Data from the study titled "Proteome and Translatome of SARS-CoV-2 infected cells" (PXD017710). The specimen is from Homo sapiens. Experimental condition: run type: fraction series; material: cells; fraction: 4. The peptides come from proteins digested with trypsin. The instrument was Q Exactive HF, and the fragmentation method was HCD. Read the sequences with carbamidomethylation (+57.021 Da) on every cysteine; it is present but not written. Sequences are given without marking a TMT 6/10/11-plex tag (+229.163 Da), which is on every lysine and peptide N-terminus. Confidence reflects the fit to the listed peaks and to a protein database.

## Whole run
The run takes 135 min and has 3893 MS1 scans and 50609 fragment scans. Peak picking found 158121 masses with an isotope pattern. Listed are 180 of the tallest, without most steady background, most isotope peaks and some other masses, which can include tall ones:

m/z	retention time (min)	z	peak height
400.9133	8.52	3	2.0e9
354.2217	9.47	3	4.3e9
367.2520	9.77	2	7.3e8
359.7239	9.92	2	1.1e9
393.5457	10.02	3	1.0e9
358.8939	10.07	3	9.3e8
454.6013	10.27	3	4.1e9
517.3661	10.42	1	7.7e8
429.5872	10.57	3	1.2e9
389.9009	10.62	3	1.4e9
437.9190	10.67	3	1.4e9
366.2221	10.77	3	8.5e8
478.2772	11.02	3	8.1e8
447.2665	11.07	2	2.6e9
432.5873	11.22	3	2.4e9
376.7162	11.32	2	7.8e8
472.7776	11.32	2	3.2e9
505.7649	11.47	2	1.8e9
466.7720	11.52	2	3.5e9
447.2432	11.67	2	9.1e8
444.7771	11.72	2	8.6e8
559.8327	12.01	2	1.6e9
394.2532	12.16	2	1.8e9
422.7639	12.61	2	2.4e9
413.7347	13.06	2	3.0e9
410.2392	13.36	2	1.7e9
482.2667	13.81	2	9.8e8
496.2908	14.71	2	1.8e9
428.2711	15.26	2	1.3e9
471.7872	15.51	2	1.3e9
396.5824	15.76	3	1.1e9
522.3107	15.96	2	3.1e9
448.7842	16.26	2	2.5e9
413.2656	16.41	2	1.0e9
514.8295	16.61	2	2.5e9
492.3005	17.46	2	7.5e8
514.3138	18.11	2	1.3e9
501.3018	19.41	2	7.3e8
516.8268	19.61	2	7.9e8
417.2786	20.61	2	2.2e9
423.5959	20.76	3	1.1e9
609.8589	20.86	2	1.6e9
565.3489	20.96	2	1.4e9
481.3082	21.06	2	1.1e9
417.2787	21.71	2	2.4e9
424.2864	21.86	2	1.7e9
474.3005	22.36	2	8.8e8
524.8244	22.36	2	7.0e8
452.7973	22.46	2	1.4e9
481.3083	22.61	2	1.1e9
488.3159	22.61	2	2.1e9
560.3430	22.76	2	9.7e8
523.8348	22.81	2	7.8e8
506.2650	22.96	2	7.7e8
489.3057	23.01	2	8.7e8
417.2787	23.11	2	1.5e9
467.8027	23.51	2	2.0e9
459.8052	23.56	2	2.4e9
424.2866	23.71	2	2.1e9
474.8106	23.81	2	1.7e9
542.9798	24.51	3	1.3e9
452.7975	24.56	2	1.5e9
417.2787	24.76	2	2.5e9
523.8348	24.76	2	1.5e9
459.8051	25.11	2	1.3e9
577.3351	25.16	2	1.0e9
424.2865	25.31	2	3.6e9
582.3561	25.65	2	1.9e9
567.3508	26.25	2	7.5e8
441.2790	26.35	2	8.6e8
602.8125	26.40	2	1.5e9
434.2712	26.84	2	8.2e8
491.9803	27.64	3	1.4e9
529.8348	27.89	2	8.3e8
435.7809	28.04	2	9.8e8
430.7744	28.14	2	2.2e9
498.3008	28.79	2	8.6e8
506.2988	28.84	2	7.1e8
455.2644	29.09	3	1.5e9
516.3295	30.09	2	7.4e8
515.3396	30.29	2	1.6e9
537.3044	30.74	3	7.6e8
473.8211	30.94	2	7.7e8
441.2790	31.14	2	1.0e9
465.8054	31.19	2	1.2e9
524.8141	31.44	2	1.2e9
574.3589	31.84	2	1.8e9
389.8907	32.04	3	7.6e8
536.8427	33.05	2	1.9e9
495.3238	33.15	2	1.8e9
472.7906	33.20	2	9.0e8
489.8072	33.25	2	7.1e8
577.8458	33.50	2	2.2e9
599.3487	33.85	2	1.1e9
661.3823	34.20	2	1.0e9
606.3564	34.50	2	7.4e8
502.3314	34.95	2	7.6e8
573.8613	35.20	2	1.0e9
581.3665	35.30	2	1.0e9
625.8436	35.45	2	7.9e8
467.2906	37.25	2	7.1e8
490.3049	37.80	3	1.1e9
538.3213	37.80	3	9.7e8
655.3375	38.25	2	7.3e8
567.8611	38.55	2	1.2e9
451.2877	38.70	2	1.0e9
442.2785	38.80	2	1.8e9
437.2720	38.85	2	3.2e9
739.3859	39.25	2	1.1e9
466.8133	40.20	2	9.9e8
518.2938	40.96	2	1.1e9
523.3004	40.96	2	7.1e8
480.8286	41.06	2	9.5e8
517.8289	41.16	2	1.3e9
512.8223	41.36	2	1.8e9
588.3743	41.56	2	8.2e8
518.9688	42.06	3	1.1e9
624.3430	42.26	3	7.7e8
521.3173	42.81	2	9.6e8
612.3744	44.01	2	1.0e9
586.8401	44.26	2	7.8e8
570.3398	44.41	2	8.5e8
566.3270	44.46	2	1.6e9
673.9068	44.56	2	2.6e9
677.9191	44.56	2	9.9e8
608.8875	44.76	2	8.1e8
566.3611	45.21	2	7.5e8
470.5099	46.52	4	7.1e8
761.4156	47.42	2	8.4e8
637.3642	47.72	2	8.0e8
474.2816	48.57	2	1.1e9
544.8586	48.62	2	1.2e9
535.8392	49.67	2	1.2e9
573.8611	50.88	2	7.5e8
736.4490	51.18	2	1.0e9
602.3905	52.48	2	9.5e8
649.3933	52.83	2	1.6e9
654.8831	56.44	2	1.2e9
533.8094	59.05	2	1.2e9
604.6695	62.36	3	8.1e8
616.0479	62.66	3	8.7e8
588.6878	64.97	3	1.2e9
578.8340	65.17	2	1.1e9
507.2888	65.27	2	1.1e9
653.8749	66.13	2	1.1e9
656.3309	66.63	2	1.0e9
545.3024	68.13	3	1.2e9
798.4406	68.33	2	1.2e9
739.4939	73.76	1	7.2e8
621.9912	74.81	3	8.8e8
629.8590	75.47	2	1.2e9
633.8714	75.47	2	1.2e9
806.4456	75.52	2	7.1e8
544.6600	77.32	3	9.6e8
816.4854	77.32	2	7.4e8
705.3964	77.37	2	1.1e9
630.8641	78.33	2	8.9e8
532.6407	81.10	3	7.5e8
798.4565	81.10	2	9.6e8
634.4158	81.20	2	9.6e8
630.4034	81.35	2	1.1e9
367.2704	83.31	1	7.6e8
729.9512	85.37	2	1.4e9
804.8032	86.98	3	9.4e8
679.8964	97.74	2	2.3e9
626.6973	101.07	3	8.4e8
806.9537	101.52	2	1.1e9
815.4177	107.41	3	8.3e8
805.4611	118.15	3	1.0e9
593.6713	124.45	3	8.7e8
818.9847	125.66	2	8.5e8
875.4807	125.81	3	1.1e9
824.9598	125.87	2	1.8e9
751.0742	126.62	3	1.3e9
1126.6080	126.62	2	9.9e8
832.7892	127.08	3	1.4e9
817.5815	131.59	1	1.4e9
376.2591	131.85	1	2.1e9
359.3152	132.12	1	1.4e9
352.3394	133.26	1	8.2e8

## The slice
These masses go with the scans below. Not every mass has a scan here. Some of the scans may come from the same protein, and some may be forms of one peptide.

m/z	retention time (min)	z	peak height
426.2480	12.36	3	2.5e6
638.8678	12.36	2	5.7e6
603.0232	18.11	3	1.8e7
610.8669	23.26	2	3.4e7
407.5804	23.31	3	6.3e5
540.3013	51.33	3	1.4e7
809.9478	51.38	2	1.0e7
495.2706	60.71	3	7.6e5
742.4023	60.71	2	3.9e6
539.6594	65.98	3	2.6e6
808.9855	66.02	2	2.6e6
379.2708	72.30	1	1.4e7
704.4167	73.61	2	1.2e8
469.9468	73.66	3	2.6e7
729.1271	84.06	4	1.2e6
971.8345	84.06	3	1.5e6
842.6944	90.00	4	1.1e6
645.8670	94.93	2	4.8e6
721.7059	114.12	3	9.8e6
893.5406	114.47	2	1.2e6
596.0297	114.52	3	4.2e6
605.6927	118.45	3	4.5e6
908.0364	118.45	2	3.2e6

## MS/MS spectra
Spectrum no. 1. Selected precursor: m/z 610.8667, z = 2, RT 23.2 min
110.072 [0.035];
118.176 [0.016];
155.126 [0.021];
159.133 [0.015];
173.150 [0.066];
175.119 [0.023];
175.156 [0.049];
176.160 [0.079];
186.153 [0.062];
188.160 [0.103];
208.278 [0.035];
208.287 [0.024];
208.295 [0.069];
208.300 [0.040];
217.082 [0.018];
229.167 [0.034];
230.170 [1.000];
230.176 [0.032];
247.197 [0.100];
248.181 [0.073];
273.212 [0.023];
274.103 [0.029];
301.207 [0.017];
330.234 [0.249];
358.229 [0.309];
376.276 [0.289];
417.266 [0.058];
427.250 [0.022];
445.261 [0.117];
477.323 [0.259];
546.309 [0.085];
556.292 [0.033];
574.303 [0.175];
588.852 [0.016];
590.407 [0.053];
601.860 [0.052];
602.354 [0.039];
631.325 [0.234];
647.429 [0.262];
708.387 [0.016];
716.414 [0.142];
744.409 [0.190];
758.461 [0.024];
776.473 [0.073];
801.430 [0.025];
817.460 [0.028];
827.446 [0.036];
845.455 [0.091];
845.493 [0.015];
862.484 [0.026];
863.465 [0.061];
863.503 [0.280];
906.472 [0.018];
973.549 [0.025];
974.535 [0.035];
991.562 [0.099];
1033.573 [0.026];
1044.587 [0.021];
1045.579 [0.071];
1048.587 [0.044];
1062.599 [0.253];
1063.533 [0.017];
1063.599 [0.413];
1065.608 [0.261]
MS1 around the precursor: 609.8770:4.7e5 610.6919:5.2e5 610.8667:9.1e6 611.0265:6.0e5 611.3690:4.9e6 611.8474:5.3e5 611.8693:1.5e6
Assignments: {"217.082": "SE internal", "230.170": "tag ion", "274.103": "SEG internal", "330.234": "a1", "358.229": "b1", "376.276": "y1", "417.266": "a2", "427.250": "b2-H2O", "445.261": "b2", "477.323": "y2", "546.309": "a3", "556.292": "b3-H2O", "574.303": "b3", "590.407": "y3", "601.860": "precursor-H2O(2+)", "602.354": "precursor-NH3(2+)", "631.325": "b4", "647.429": "y4", "716.414": "a5", "744.409": "b5", "758.461": "y5-H2O", "776.473": "y5", "817.460": "a6", "827.446": "b6-H2O", "845.455": "b6", "845.493": "y6-H2O", "863.503": "y6"}
Peptide: QSEGLTK (99%)
Protein: B-cell receptor-associated protein 31 (BCAP31, P51572)

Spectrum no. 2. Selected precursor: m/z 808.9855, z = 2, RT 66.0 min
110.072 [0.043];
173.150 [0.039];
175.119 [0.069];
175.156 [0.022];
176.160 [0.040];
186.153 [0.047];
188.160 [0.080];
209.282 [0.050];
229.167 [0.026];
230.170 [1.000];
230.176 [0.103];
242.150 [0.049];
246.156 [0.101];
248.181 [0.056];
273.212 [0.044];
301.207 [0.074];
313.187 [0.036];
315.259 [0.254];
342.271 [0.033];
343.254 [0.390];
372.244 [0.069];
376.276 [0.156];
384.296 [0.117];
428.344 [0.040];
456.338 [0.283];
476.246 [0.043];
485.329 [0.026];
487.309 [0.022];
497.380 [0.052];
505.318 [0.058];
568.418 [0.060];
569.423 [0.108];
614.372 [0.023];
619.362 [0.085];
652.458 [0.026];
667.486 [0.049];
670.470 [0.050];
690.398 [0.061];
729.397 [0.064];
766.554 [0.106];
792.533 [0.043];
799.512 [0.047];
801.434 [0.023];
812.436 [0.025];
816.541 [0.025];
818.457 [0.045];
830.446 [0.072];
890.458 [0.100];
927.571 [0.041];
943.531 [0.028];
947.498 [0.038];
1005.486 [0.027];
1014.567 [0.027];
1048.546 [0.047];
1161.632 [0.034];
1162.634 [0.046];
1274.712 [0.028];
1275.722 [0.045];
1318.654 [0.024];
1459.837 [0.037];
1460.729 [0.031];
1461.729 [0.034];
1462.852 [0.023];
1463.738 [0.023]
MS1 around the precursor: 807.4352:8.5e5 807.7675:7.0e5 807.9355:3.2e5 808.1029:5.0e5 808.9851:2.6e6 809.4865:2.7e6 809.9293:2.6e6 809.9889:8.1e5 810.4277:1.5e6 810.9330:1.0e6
Assignments: {"230.170": "tag ion", "315.259": "a1", "343.254": "b1", "376.276": "y1", "428.344": "a2", "456.338": "b2", "487.309": "y2-H2O", "505.318": "y2", "569.423": "b3", "619.362": "y3", "652.458": "b4-H2O", "670.470": "b4", "690.398": "y4", "799.512": "b5", "801.434": "y5-NH3", "818.457": "y5", "927.571": "b6", "947.498": "y6", "1048.546": "y7", "1161.632": "y8", "1162.634": "y8 13C", "1274.712": "y9"}
Peptide: IILTEQANEK (99%)
Protein: Chromosome-associated kinesin KIF4A (KIF4A, O95239)

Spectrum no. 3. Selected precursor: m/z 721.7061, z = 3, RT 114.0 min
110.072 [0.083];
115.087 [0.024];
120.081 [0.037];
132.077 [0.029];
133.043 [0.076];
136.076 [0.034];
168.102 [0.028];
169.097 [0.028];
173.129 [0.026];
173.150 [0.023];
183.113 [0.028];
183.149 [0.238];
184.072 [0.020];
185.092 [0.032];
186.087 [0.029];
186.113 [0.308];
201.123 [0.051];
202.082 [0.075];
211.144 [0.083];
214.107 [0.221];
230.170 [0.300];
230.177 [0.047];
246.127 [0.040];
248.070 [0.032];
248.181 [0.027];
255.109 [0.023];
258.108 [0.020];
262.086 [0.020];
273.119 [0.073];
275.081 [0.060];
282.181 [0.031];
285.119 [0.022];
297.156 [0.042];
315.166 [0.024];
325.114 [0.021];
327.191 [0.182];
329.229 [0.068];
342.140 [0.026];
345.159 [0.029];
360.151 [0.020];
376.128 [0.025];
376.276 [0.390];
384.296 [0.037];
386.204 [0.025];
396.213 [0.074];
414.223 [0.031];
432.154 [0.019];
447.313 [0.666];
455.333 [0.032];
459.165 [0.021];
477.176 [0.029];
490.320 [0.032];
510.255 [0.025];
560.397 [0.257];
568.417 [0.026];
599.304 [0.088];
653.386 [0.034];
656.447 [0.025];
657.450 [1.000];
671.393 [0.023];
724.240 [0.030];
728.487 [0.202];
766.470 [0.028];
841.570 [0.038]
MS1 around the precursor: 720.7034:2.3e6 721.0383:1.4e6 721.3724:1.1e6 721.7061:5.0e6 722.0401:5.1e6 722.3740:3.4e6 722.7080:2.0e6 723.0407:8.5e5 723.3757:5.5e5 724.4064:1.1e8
Assignments: no assignments
Peptide: unidentified

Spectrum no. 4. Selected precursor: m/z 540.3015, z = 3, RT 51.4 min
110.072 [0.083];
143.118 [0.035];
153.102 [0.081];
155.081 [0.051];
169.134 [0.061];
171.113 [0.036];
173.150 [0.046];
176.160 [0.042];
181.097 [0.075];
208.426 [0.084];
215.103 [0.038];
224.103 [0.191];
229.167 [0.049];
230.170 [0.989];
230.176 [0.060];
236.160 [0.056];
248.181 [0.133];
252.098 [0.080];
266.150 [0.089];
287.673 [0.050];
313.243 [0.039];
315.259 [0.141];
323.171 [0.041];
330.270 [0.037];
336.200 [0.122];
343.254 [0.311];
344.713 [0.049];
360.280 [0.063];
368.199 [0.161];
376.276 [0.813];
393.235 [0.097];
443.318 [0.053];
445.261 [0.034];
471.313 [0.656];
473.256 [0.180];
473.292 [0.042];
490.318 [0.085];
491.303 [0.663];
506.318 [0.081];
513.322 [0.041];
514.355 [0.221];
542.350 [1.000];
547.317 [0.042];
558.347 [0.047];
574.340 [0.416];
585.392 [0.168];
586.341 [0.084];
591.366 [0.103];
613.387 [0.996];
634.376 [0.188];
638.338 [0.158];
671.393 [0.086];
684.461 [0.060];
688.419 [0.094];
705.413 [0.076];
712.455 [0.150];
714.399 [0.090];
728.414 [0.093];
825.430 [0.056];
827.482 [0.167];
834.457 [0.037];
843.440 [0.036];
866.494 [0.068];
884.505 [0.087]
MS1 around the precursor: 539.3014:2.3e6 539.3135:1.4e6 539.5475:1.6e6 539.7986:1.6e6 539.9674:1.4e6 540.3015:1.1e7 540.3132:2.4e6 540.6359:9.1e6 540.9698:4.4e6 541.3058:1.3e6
Assignments: {"143.118": "AV-CO internal", "155.081": "GP internal", "171.113": "AV internal", "215.103": "VD internal", "230.170": "tag ion", "315.259": "a1", "336.200": "y4-CH4SO(2+)", "343.254": "b1", "368.199": "y4(2+)", "376.276": "y1", "443.318": "a2", "471.313": "b2", "473.292": "y2-H2O", "491.303": "y2", "514.355": "a3", "542.350": "b3", "574.340": "y3-CH4SO", "585.392": "a4", "613.387": "b4", "638.338": "y3", "671.393": "y4-CH4SO", "684.461": "a5", "712.455": "b5", "728.414": "y5-CH4SO", "827.482": "b6", "843.440": "y6-CH4SO", "866.494": "b7-H2O", "884.505": "b7"}
Peptide: LQAAVDGPM[Oxidation]DK (99%)
Protein: B-cell receptor-associated protein 31 (BCAP31, P51572)

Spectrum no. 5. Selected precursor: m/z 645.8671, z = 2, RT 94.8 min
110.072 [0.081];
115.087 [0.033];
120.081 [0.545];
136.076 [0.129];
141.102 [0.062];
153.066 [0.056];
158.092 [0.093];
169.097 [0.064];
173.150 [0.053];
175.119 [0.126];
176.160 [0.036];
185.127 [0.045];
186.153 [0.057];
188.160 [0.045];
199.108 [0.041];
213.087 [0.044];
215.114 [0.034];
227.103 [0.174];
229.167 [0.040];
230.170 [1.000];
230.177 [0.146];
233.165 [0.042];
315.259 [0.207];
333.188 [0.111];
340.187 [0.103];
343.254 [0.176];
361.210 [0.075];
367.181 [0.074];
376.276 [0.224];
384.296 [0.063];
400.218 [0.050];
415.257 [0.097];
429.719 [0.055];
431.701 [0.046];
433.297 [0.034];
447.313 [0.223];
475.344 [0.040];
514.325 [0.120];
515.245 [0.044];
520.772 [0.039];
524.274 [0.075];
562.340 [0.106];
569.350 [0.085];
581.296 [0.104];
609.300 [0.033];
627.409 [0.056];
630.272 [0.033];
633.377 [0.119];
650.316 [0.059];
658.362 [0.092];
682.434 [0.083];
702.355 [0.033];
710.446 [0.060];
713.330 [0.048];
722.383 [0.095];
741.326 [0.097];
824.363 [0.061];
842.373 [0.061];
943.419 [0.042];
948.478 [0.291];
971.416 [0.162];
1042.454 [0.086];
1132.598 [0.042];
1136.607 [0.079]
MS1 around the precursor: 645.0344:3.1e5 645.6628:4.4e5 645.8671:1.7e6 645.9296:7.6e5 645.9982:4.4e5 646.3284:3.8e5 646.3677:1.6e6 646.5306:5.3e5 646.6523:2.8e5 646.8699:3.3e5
Assignments: {"120.081": "imm F", "158.092": "y1-NH3", "175.119": "y1", "215.114": "y2-NH3", "230.170": "tag ion", "315.259": "a1", "333.188": "y3", "340.187": "PEL internal", "343.254": "b1", "569.350": "b3", "609.300": "y5", "682.434": "b4", "722.383": "y6", "948.478": "y8"}
Peptide: LPELFETGR (99%)
Protein: Immunoglobulin-binding protein 1 (IGBP1, P78318)

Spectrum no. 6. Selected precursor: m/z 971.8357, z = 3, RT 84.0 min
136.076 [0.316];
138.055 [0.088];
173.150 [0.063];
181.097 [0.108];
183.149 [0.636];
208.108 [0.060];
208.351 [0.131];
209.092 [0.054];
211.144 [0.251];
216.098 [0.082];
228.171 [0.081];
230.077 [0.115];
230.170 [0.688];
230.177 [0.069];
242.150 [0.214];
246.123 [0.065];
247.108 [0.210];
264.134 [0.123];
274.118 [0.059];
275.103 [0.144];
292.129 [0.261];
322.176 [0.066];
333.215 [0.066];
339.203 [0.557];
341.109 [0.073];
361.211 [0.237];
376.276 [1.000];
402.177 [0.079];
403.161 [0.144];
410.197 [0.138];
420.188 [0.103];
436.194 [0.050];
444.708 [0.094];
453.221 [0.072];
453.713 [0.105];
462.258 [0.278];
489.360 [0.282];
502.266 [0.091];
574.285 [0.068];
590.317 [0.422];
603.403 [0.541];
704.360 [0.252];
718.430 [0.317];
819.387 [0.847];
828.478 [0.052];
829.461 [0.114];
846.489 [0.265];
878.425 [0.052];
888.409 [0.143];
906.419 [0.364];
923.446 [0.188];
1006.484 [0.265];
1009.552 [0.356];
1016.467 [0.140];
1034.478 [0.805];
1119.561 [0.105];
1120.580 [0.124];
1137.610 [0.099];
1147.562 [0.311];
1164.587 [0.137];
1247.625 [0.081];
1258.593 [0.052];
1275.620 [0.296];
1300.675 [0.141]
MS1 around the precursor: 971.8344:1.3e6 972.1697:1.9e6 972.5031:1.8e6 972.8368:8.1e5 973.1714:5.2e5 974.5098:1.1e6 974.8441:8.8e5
Assignments: {"136.076": "imm Y", "183.149": "PI-CO internal", "211.144": "PI internal", "216.098": "SQ internal", "230.077": "ND internal", "230.170": "tag ion", "242.150": "QL internal", "264.134": "QY-CO internal", "292.129": "QY internal", "333.215": "a1", "339.203": "LQP internal", "361.211": "b1", "376.276": "y1", "420.188": "QYQ internal", "462.258": "b2", "489.360": "y2", "502.266": "PIQY internal", "590.317": "b3", "603.403": "y3", "704.360": "b4", "718.430": "y4", "819.387": "b5", "828.478": "y5-H2O", "829.461": "y5-NH3", "846.489": "y5", "878.425": "a6", "888.409": "b6-H2O", "906.419": "b6", "1006.484": "a7", "1009.552": "y6", "1016.467": "b7-H2O", "1034.478": "b7", "1119.561": "a8", "1120.580": "y7-NH3", "1137.610": "y7", "1147.562": "b8", "1247.625": "a9", "1258.593": "b9-NH3", "1275.620": "b9", "1300.675": "y8"}
Peptide: MTQNDSQLQPIQYQYQDNIK (99%)
Protein: Chromosome-associated kinesin KIF4A (KIF4A, O95239)

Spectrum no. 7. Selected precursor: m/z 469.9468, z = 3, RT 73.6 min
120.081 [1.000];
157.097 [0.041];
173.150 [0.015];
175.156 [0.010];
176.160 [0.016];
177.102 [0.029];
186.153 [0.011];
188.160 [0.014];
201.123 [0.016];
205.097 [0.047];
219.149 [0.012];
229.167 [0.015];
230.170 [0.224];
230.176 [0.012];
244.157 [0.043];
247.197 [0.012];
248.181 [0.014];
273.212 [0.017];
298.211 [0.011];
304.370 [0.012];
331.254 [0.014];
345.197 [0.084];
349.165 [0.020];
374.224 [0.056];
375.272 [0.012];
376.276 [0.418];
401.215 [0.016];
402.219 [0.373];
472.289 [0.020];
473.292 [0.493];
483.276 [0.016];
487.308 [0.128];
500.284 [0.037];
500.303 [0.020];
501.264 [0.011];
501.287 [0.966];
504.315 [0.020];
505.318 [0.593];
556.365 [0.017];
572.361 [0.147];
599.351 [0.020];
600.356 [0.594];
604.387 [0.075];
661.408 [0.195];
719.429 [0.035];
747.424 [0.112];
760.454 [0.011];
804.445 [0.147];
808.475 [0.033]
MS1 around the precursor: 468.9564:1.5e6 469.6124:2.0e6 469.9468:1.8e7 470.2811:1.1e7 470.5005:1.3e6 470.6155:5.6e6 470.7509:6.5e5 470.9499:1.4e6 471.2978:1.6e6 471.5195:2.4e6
Assignments: {"120.081": "imm F", "157.097": "GV internal", "177.102": "FG-CO internal", "205.097": "FG internal", "230.170": "tag ion", "244.157": "y2-H2O(2+)", "345.197": "b1", "374.224": "a2", "376.276": "y1", "402.219": "b2", "473.292": "a3", "483.276": "b3-H2O", "487.308": "y2-H2O", "501.287": "b3", "505.318": "y2", "572.361": "a4", "600.356": "b4", "604.387": "y3", "661.408": "y4", "719.429": "a5", "747.424": "b5", "804.445": "b6", "808.475": "y5"}
Peptide: DGVVFGVEK (99%)
Protein: Proteasome subunit alpha type-3 (PSMA3, P25788)

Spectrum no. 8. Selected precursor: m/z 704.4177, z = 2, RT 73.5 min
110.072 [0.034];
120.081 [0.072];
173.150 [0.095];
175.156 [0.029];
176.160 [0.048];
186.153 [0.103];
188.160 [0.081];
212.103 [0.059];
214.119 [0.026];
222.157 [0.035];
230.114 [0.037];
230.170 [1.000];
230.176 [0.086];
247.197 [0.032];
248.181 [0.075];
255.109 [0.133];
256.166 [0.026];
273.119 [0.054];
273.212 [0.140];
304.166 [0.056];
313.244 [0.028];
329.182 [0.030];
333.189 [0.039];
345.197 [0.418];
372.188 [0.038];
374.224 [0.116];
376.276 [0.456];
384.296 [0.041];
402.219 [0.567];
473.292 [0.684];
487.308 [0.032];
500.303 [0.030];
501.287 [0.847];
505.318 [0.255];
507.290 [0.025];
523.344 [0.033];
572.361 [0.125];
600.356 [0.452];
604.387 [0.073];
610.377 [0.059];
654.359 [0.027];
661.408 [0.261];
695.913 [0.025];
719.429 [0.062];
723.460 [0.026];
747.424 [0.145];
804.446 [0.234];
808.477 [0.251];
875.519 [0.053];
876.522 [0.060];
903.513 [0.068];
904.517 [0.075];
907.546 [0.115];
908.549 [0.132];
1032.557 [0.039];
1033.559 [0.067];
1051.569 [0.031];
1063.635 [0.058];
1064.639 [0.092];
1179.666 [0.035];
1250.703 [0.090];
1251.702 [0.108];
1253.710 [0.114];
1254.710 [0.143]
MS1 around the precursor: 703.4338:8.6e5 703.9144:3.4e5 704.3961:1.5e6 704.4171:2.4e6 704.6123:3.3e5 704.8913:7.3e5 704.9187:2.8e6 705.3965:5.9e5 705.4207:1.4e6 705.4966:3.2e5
Same neutral mass as scan 7, at another charge and at about the same time. The peaks in common include scan 7's b4, b5, b6, y1, y2, y3, y4 and y5.
Assignments: {"120.081": "imm F", "230.170": "tag ion", "256.166": "GVV internal", "304.166": "VFG internal", "345.197": "b1", "374.224": "a2", "376.276": "y1", "402.219": "b2", "473.292": "a3", "487.308": "y2-H2O", "501.287": "b3", "505.318": "y2", "572.361": "a4", "600.356": "b4", "604.387": "y3", "661.408": "y4", "719.429": "a5", "747.424": "b5", "804.446": "b6", "808.477": "y5", "875.519": "a7", "903.513": "b7", "904.517": "b7 13C", "907.546": "y6", "908.549": "y6 13C", "1032.557": "b8", "1063.635": "y8"}
Peptide: DGVVFGVEK (99%)
Protein: Proteasome subunit alpha type-3 (PSMA3, P25788)

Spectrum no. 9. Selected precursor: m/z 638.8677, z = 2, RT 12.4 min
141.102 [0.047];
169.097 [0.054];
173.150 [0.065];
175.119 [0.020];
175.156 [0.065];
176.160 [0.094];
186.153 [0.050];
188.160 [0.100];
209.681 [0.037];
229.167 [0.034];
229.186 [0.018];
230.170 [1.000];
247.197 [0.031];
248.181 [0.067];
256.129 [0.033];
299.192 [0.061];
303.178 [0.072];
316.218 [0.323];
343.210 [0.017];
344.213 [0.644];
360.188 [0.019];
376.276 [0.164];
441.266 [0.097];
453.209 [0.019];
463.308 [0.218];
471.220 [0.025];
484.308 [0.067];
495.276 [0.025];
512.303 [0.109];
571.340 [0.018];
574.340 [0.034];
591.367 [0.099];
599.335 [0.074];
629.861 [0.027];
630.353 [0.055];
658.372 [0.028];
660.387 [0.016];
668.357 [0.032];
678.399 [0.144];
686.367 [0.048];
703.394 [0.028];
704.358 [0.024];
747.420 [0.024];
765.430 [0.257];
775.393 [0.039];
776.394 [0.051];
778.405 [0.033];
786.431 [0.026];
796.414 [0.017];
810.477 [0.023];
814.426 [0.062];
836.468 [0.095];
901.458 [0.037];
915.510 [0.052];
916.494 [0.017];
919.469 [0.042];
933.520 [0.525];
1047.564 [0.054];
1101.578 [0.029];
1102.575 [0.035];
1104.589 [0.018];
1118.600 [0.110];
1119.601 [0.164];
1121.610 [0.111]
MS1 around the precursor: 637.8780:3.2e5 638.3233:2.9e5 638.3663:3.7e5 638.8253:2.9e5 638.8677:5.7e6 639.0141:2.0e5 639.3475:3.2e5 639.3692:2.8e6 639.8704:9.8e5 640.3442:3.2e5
Assignments: {"141.102": "PA-CO internal", "169.097": "PA internal", "230.170": "tag ion", "256.129": "PAS internal", "316.218": "a1", "344.213": "b1", "376.276": "y1", "441.266": "b2", "463.308": "y2", "471.220": "PASSQ internal", "484.308": "a3", "495.276": "b3-NH3", "512.303": "b3", "571.340": "a4", "574.340": "y3-NH3", "591.367": "y3", "599.335": "b4", "629.861": "precursor-H2O(2+)", "630.353": "precursor-NH3(2+)", "658.372": "a5", "660.387": "y4-H2O", "668.357": "b5-H2O", "678.399": "y4", "686.367": "b5", "747.420": "y5-H2O", "765.430": "y5", "786.431": "a6", "796.414": "b6-H2O", "814.426": "b6", "836.468": "y6", "901.458": "b7", "915.510": "y7-H2O", "916.494": "y7-NH3", "933.520": "y7"}
Peptide: NPASSQSK (99%)
Protein: GRB2-associated-binding protein 1 (GAB1, Q13480)

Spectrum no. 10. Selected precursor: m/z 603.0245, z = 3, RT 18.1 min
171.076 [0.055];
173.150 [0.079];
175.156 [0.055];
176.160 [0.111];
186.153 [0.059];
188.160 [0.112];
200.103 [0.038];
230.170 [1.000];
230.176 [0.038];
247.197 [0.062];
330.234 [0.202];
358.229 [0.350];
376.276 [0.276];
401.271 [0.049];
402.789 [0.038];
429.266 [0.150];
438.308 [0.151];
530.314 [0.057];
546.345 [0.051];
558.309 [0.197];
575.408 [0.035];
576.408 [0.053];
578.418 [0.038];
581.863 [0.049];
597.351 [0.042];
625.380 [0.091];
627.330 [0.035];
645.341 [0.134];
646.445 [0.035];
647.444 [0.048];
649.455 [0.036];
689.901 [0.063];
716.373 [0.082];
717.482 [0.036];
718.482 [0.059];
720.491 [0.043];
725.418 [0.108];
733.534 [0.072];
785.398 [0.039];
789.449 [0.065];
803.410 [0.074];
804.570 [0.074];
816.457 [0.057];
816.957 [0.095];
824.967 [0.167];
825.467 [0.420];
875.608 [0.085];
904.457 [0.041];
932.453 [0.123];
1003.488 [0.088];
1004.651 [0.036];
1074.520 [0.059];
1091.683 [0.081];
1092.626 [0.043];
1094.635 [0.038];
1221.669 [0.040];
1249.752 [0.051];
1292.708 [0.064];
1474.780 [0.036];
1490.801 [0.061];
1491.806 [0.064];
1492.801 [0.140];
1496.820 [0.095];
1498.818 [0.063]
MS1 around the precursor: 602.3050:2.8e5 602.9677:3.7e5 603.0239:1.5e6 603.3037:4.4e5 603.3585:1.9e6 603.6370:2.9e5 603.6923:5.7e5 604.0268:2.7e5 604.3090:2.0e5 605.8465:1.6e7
Assignments: {"230.170": "tag ion", "330.234": "a1", "358.229": "b1", "376.276": "y1", "401.271": "a2", "402.789": "y3(2+)", "429.266": "b2", "438.308": "y4(2+)", "530.314": "a3", "546.345": "y6(2+)", "558.309": "b3", "581.863": "y7(2+)", "597.351": "precursor-NH3(3+)", "625.380": "y8(2+)", "627.330": "b4-H2O", "645.341": "b4", "689.901": "y9(2+)", "716.373": "b5", "725.418": "y10(2+)", "733.534": "y2", "785.398": "b6-H2O", "803.410": "b6", "804.570": "y3", "875.608": "y4", "904.457": "a7", "932.453": "b7", "1003.488": "b8", "1004.651": "y5", "1074.520": "b9", "1091.683": "y6", "1249.752": "y8"}
Peptide: QAESASEAAKK (99%)
Protein: B-cell receptor-associated protein 31 (BCAP31, P51572)

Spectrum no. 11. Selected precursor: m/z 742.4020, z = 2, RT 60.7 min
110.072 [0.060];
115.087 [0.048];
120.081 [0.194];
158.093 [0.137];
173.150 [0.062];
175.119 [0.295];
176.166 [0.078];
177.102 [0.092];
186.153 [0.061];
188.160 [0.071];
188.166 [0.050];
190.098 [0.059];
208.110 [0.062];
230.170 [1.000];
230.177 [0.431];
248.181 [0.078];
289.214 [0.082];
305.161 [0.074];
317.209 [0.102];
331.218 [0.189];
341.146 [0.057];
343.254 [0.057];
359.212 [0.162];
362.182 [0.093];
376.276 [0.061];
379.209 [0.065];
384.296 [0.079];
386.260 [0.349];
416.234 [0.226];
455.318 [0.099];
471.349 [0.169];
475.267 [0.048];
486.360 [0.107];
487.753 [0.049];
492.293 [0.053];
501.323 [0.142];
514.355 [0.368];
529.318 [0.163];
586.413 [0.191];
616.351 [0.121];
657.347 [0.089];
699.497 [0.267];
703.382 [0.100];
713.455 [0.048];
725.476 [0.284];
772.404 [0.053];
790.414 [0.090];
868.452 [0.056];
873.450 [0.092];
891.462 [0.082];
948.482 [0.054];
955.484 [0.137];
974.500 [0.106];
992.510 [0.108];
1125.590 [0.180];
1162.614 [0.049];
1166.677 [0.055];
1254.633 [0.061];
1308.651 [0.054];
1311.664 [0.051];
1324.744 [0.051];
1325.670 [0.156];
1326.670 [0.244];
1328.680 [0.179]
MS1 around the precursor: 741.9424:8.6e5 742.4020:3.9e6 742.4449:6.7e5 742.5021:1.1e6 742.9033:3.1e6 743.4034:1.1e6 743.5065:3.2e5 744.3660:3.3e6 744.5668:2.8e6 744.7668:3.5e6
Assignments: {"120.081": "imm F", "158.093": "y1-NH3", "175.119": "y1", "230.170": "tag ion", "305.161": "y2-NH3", "331.218": "a1", "359.212": "b1", "362.182": "y3-NH3", "379.209": "y3", "416.234": "b2", "475.267": "y4-NH3", "492.293": "y4", "501.323": "a3", "529.318": "b3", "616.351": "b4", "703.382": "b5", "772.404": "b6-H2O", "790.414": "b6", "868.452": "y8", "873.450": "b7-H2O", "891.462": "b7", "955.484": "y9", "974.500": "b8-H2O", "992.510": "b8", "1125.590": "y11", "1162.614": "b10"}
Peptide: EGISSSTTLGFR (99%)
Protein: Inositol-trisphosphate 3-kinase A (ITPKA, P23677)

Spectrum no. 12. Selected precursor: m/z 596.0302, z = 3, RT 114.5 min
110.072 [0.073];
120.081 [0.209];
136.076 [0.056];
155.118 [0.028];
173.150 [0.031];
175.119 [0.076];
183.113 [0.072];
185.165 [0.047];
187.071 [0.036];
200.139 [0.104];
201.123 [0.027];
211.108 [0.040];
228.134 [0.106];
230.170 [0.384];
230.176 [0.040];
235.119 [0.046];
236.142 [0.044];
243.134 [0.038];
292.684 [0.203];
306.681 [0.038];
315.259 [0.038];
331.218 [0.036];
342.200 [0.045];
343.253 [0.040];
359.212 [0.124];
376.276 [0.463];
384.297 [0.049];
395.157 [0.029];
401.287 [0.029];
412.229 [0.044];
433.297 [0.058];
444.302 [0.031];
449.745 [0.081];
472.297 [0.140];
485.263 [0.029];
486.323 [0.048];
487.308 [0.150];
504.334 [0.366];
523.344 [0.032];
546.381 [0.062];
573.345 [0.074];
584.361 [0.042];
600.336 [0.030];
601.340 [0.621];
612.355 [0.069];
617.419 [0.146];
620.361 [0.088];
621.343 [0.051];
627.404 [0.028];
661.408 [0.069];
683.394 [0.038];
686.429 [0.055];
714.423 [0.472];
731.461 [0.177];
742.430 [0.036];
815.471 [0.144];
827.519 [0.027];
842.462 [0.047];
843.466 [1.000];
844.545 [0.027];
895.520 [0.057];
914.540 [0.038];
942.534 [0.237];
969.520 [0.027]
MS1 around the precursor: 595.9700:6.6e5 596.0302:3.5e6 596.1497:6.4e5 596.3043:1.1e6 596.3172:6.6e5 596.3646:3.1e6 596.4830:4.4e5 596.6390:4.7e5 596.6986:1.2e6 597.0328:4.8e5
Assignments: {"200.139": "IN-CO internal", "228.134": "IN internal", "230.170": "tag ion", "243.134": "LE internal", "331.218": "a1", "342.200": "LEV internal", "359.212": "b1", "376.276": "y1", "444.302": "a2", "472.297": "b2", "485.263": "LELE internal", "486.323": "y2-H2O", "487.308": "y2-NH3", "504.334": "y2", "573.345": "a3", "601.340": "b3", "617.419": "y3", "686.429": "a4", "714.423": "b4", "731.461": "y4", "815.471": "a5", "827.519": "y5-NH3", "843.466": "b5", "844.545": "y5", "914.540": "a6", "942.534": "b6"}
Peptide: ELELEVINLQK (99%)
Protein: Chromosome-associated kinesin KIF4A (KIF4A, O95239)

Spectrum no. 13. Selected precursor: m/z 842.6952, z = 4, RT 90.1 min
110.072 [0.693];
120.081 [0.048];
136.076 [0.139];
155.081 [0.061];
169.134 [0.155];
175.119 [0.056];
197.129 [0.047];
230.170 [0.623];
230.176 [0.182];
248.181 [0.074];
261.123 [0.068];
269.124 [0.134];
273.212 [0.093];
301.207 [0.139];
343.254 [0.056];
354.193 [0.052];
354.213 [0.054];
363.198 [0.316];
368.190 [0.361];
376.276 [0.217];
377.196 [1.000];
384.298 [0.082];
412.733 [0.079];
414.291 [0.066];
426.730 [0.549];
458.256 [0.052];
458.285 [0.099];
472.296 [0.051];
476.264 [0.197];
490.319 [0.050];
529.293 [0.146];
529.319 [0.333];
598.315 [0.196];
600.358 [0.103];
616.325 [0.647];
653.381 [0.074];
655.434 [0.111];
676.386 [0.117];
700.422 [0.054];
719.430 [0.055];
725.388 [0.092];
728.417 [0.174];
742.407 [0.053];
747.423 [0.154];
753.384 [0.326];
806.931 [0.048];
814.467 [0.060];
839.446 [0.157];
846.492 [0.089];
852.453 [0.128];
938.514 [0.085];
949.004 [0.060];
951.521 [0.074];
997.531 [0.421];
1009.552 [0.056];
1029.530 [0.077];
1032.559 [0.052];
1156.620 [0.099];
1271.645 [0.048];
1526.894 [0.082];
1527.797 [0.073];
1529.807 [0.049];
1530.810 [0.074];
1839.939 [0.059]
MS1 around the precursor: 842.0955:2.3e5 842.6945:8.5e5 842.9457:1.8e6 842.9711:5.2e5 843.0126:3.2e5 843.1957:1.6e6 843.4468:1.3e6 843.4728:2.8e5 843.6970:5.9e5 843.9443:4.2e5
Assignments: {"110.072": "imm H", "136.076": "imm Y", "155.081": "PG internal", "169.134": "PV-CO internal", "197.129": "PV internal", "230.170": "tag ion", "261.123": "YP internal", "269.124": "PGN internal", "368.190": "b5-H2O(2+)", "376.276": "y1", "377.196": "b5(2+)", "426.730": "b6(2+)", "458.256": "b2", "476.264": "b7(2+)", "529.293": "b3", "598.315": "b4-H2O", "616.325": "b4", "655.434": "y4-CH4SO", "719.430": "y4", "725.388": "a5", "753.384": "b5", "839.446": "y19(3+)", "852.453": "b6", "951.521": "b7", "997.531": "y15-CH4SO(2+)", "1029.530": "y15(2+)", "1529.807": "y10-H2O", "1530.810": "y10-H2O 13C"}
Peptide: NNASHVVYPVPGNLEEEEWVRPVM[Oxidation]K (90%)
Protein: SWI/SNF complex subunit SMARCC2 (SMARCC2, Q8TAQ2)
Looks chimeric with: ALDFAVGEYNK, 2+, precursor 842.97. Ions: b2 414.291, y2 490.319, b3 529.319, y3 653.381, b4 676.386, b5 747.423, b6 846.492, y6 938.514, y7 1009.552, b8 1032.559, y8 1156.620, y9 1271.645

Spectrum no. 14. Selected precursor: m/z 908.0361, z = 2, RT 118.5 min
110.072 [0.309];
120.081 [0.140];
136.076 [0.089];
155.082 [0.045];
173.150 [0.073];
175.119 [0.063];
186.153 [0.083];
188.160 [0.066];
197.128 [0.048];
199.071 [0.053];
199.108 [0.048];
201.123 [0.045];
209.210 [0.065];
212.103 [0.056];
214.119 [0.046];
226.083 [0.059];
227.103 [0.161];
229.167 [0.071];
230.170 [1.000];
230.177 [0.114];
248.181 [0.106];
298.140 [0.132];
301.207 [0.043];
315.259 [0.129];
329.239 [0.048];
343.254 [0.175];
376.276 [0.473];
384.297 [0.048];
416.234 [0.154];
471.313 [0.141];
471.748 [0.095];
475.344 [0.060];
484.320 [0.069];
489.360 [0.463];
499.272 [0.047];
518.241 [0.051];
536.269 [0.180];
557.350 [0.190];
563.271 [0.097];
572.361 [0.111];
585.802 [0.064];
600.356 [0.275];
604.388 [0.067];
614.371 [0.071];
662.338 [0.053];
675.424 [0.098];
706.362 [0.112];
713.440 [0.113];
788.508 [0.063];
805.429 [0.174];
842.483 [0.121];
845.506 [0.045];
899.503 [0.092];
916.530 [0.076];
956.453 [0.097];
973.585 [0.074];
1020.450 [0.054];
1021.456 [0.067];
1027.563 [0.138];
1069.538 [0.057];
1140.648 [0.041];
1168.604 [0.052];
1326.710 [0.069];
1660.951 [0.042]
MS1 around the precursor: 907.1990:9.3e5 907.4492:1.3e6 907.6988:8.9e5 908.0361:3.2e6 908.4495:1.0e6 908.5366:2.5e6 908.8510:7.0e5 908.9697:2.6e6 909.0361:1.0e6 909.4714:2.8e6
Assignments: {"230.170": "tag ion", "315.259": "a1", "343.254": "b1", "376.276": "y1", "471.313": "b2", "489.360": "y2", "572.361": "a3", "600.356": "b3", "604.388": "y3", "675.424": "y4", "713.440": "b4", "788.508": "y5", "842.483": "b5", "899.503": "b6", "973.585": "y7", "1027.563": "b7", "1140.648": "b8", "1326.710": "b10"}
Peptide: LQELEGQIADLK (99%)
Protein: Chromosome-associated kinesin KIF4A (KIF4A, O95239) (or a close relative)

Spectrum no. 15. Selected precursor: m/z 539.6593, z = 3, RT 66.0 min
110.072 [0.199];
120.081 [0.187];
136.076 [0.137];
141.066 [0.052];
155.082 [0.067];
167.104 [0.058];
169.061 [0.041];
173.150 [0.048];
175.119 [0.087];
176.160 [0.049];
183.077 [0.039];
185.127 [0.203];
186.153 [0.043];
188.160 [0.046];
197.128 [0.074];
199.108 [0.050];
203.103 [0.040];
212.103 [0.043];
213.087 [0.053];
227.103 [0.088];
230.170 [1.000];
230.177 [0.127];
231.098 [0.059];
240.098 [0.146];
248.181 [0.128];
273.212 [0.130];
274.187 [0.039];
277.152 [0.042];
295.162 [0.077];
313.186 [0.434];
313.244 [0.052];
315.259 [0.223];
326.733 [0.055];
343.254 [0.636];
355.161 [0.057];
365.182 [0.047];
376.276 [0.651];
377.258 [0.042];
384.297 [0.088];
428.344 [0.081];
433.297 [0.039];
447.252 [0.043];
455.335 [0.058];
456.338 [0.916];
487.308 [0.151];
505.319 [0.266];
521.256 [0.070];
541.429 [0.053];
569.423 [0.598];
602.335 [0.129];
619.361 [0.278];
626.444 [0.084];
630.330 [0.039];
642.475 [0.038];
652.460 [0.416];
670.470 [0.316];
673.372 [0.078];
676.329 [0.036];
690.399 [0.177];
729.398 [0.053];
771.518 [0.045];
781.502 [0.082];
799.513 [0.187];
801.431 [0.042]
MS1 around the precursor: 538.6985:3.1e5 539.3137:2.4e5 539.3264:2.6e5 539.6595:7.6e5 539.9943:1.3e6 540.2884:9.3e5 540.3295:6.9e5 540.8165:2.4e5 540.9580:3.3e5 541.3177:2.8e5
Same neutral mass as scan 2, in a different charge state and at about the same time. The peaks in common include that scan's b2, b3, b4, b5, y1, y2, y3 and y4.
Assignments: {"203.103": "TE-CO internal", "213.087": "TE-H2O internal", "230.170": "tag ion", "231.098": "TE internal", "315.259": "a1", "343.254": "b1", "376.276": "y1", "428.344": "a2", "456.338": "b2", "487.308": "y2-H2O", "505.319": "y2", "541.429": "a3", "569.423": "b3", "602.335": "y3-NH3", "619.361": "y3", "642.475": "a4", "652.460": "b4-H2O", "670.470": "b4", "673.372": "y4-NH3", "690.399": "y4", "771.518": "a5", "781.502": "b5-H2O", "799.513": "b5", "801.431": "y5-NH3"}
Peptide: IILTEQANEK (99%)
Protein: Chromosome-associated kinesin KIF4A (KIF4A, O95239)

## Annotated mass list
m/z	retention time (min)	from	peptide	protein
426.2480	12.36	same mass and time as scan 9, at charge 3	NPASSQSK	GAB1
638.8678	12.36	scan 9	NPASSQSK	GAB1
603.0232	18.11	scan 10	QAESASEAAKK	BCAP31
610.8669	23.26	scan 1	QSEGLTK	BCAP31
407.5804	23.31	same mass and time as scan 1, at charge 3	QSEGLTK	BCAP31
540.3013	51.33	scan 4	LQAAVDGPM[Oxidation]DK	BCAP31
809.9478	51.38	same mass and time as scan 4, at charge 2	LQAAVDGPM[Oxidation]DK	BCAP31
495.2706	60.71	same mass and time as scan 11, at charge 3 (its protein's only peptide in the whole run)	EGISSSTTLGFR	ITPKA (rests on one peptide)
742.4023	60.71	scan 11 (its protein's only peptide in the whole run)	EGISSSTTLGFR	ITPKA (rests on one peptide)
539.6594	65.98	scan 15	IILTEQANEK	KIF4A
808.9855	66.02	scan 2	IILTEQANEK	KIF4A
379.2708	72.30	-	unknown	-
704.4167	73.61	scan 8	DGVVFGVEK	PSMA3
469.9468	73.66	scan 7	DGVVFGVEK	PSMA3
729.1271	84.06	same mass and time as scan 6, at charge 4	MTQNDSQLQPIQYQYQDNIK	KIF4A
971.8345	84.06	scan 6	MTQNDSQLQPIQYQYQDNIK	KIF4A
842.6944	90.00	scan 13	NNASHVVYPVPGNLEEEEWVRPVM[Oxidation]K	SMARCC2
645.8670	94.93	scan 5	LPELFETGR	IGBP1
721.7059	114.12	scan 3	unknown	-
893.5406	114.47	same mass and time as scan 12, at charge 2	ELELEVINLQK	KIF4A
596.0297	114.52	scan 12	ELELEVINLQK	KIF4A
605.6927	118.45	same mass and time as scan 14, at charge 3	LQELEGQIADLK	KIF4A (or a close relative)
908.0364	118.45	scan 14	LQELEGQIADLK	KIF4A (or a close relative)

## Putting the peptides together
- Scans 1, 4 and 10: 3 peptides of B-cell receptor-associated protein 31 (BCAP31, P51572). These scans cover residues 139-149, 215-221 and 233-243 of its 246 residues.
- Scans 2, 6, 12, 14 and 15: 4 peptides of Chromosome-associated kinesin KIF4A (KIF4A, O95239). These scans cover residues 420-429, 543-573 and 602-613 of its 1232 residues. 1 of the peptides could also come from a close relative.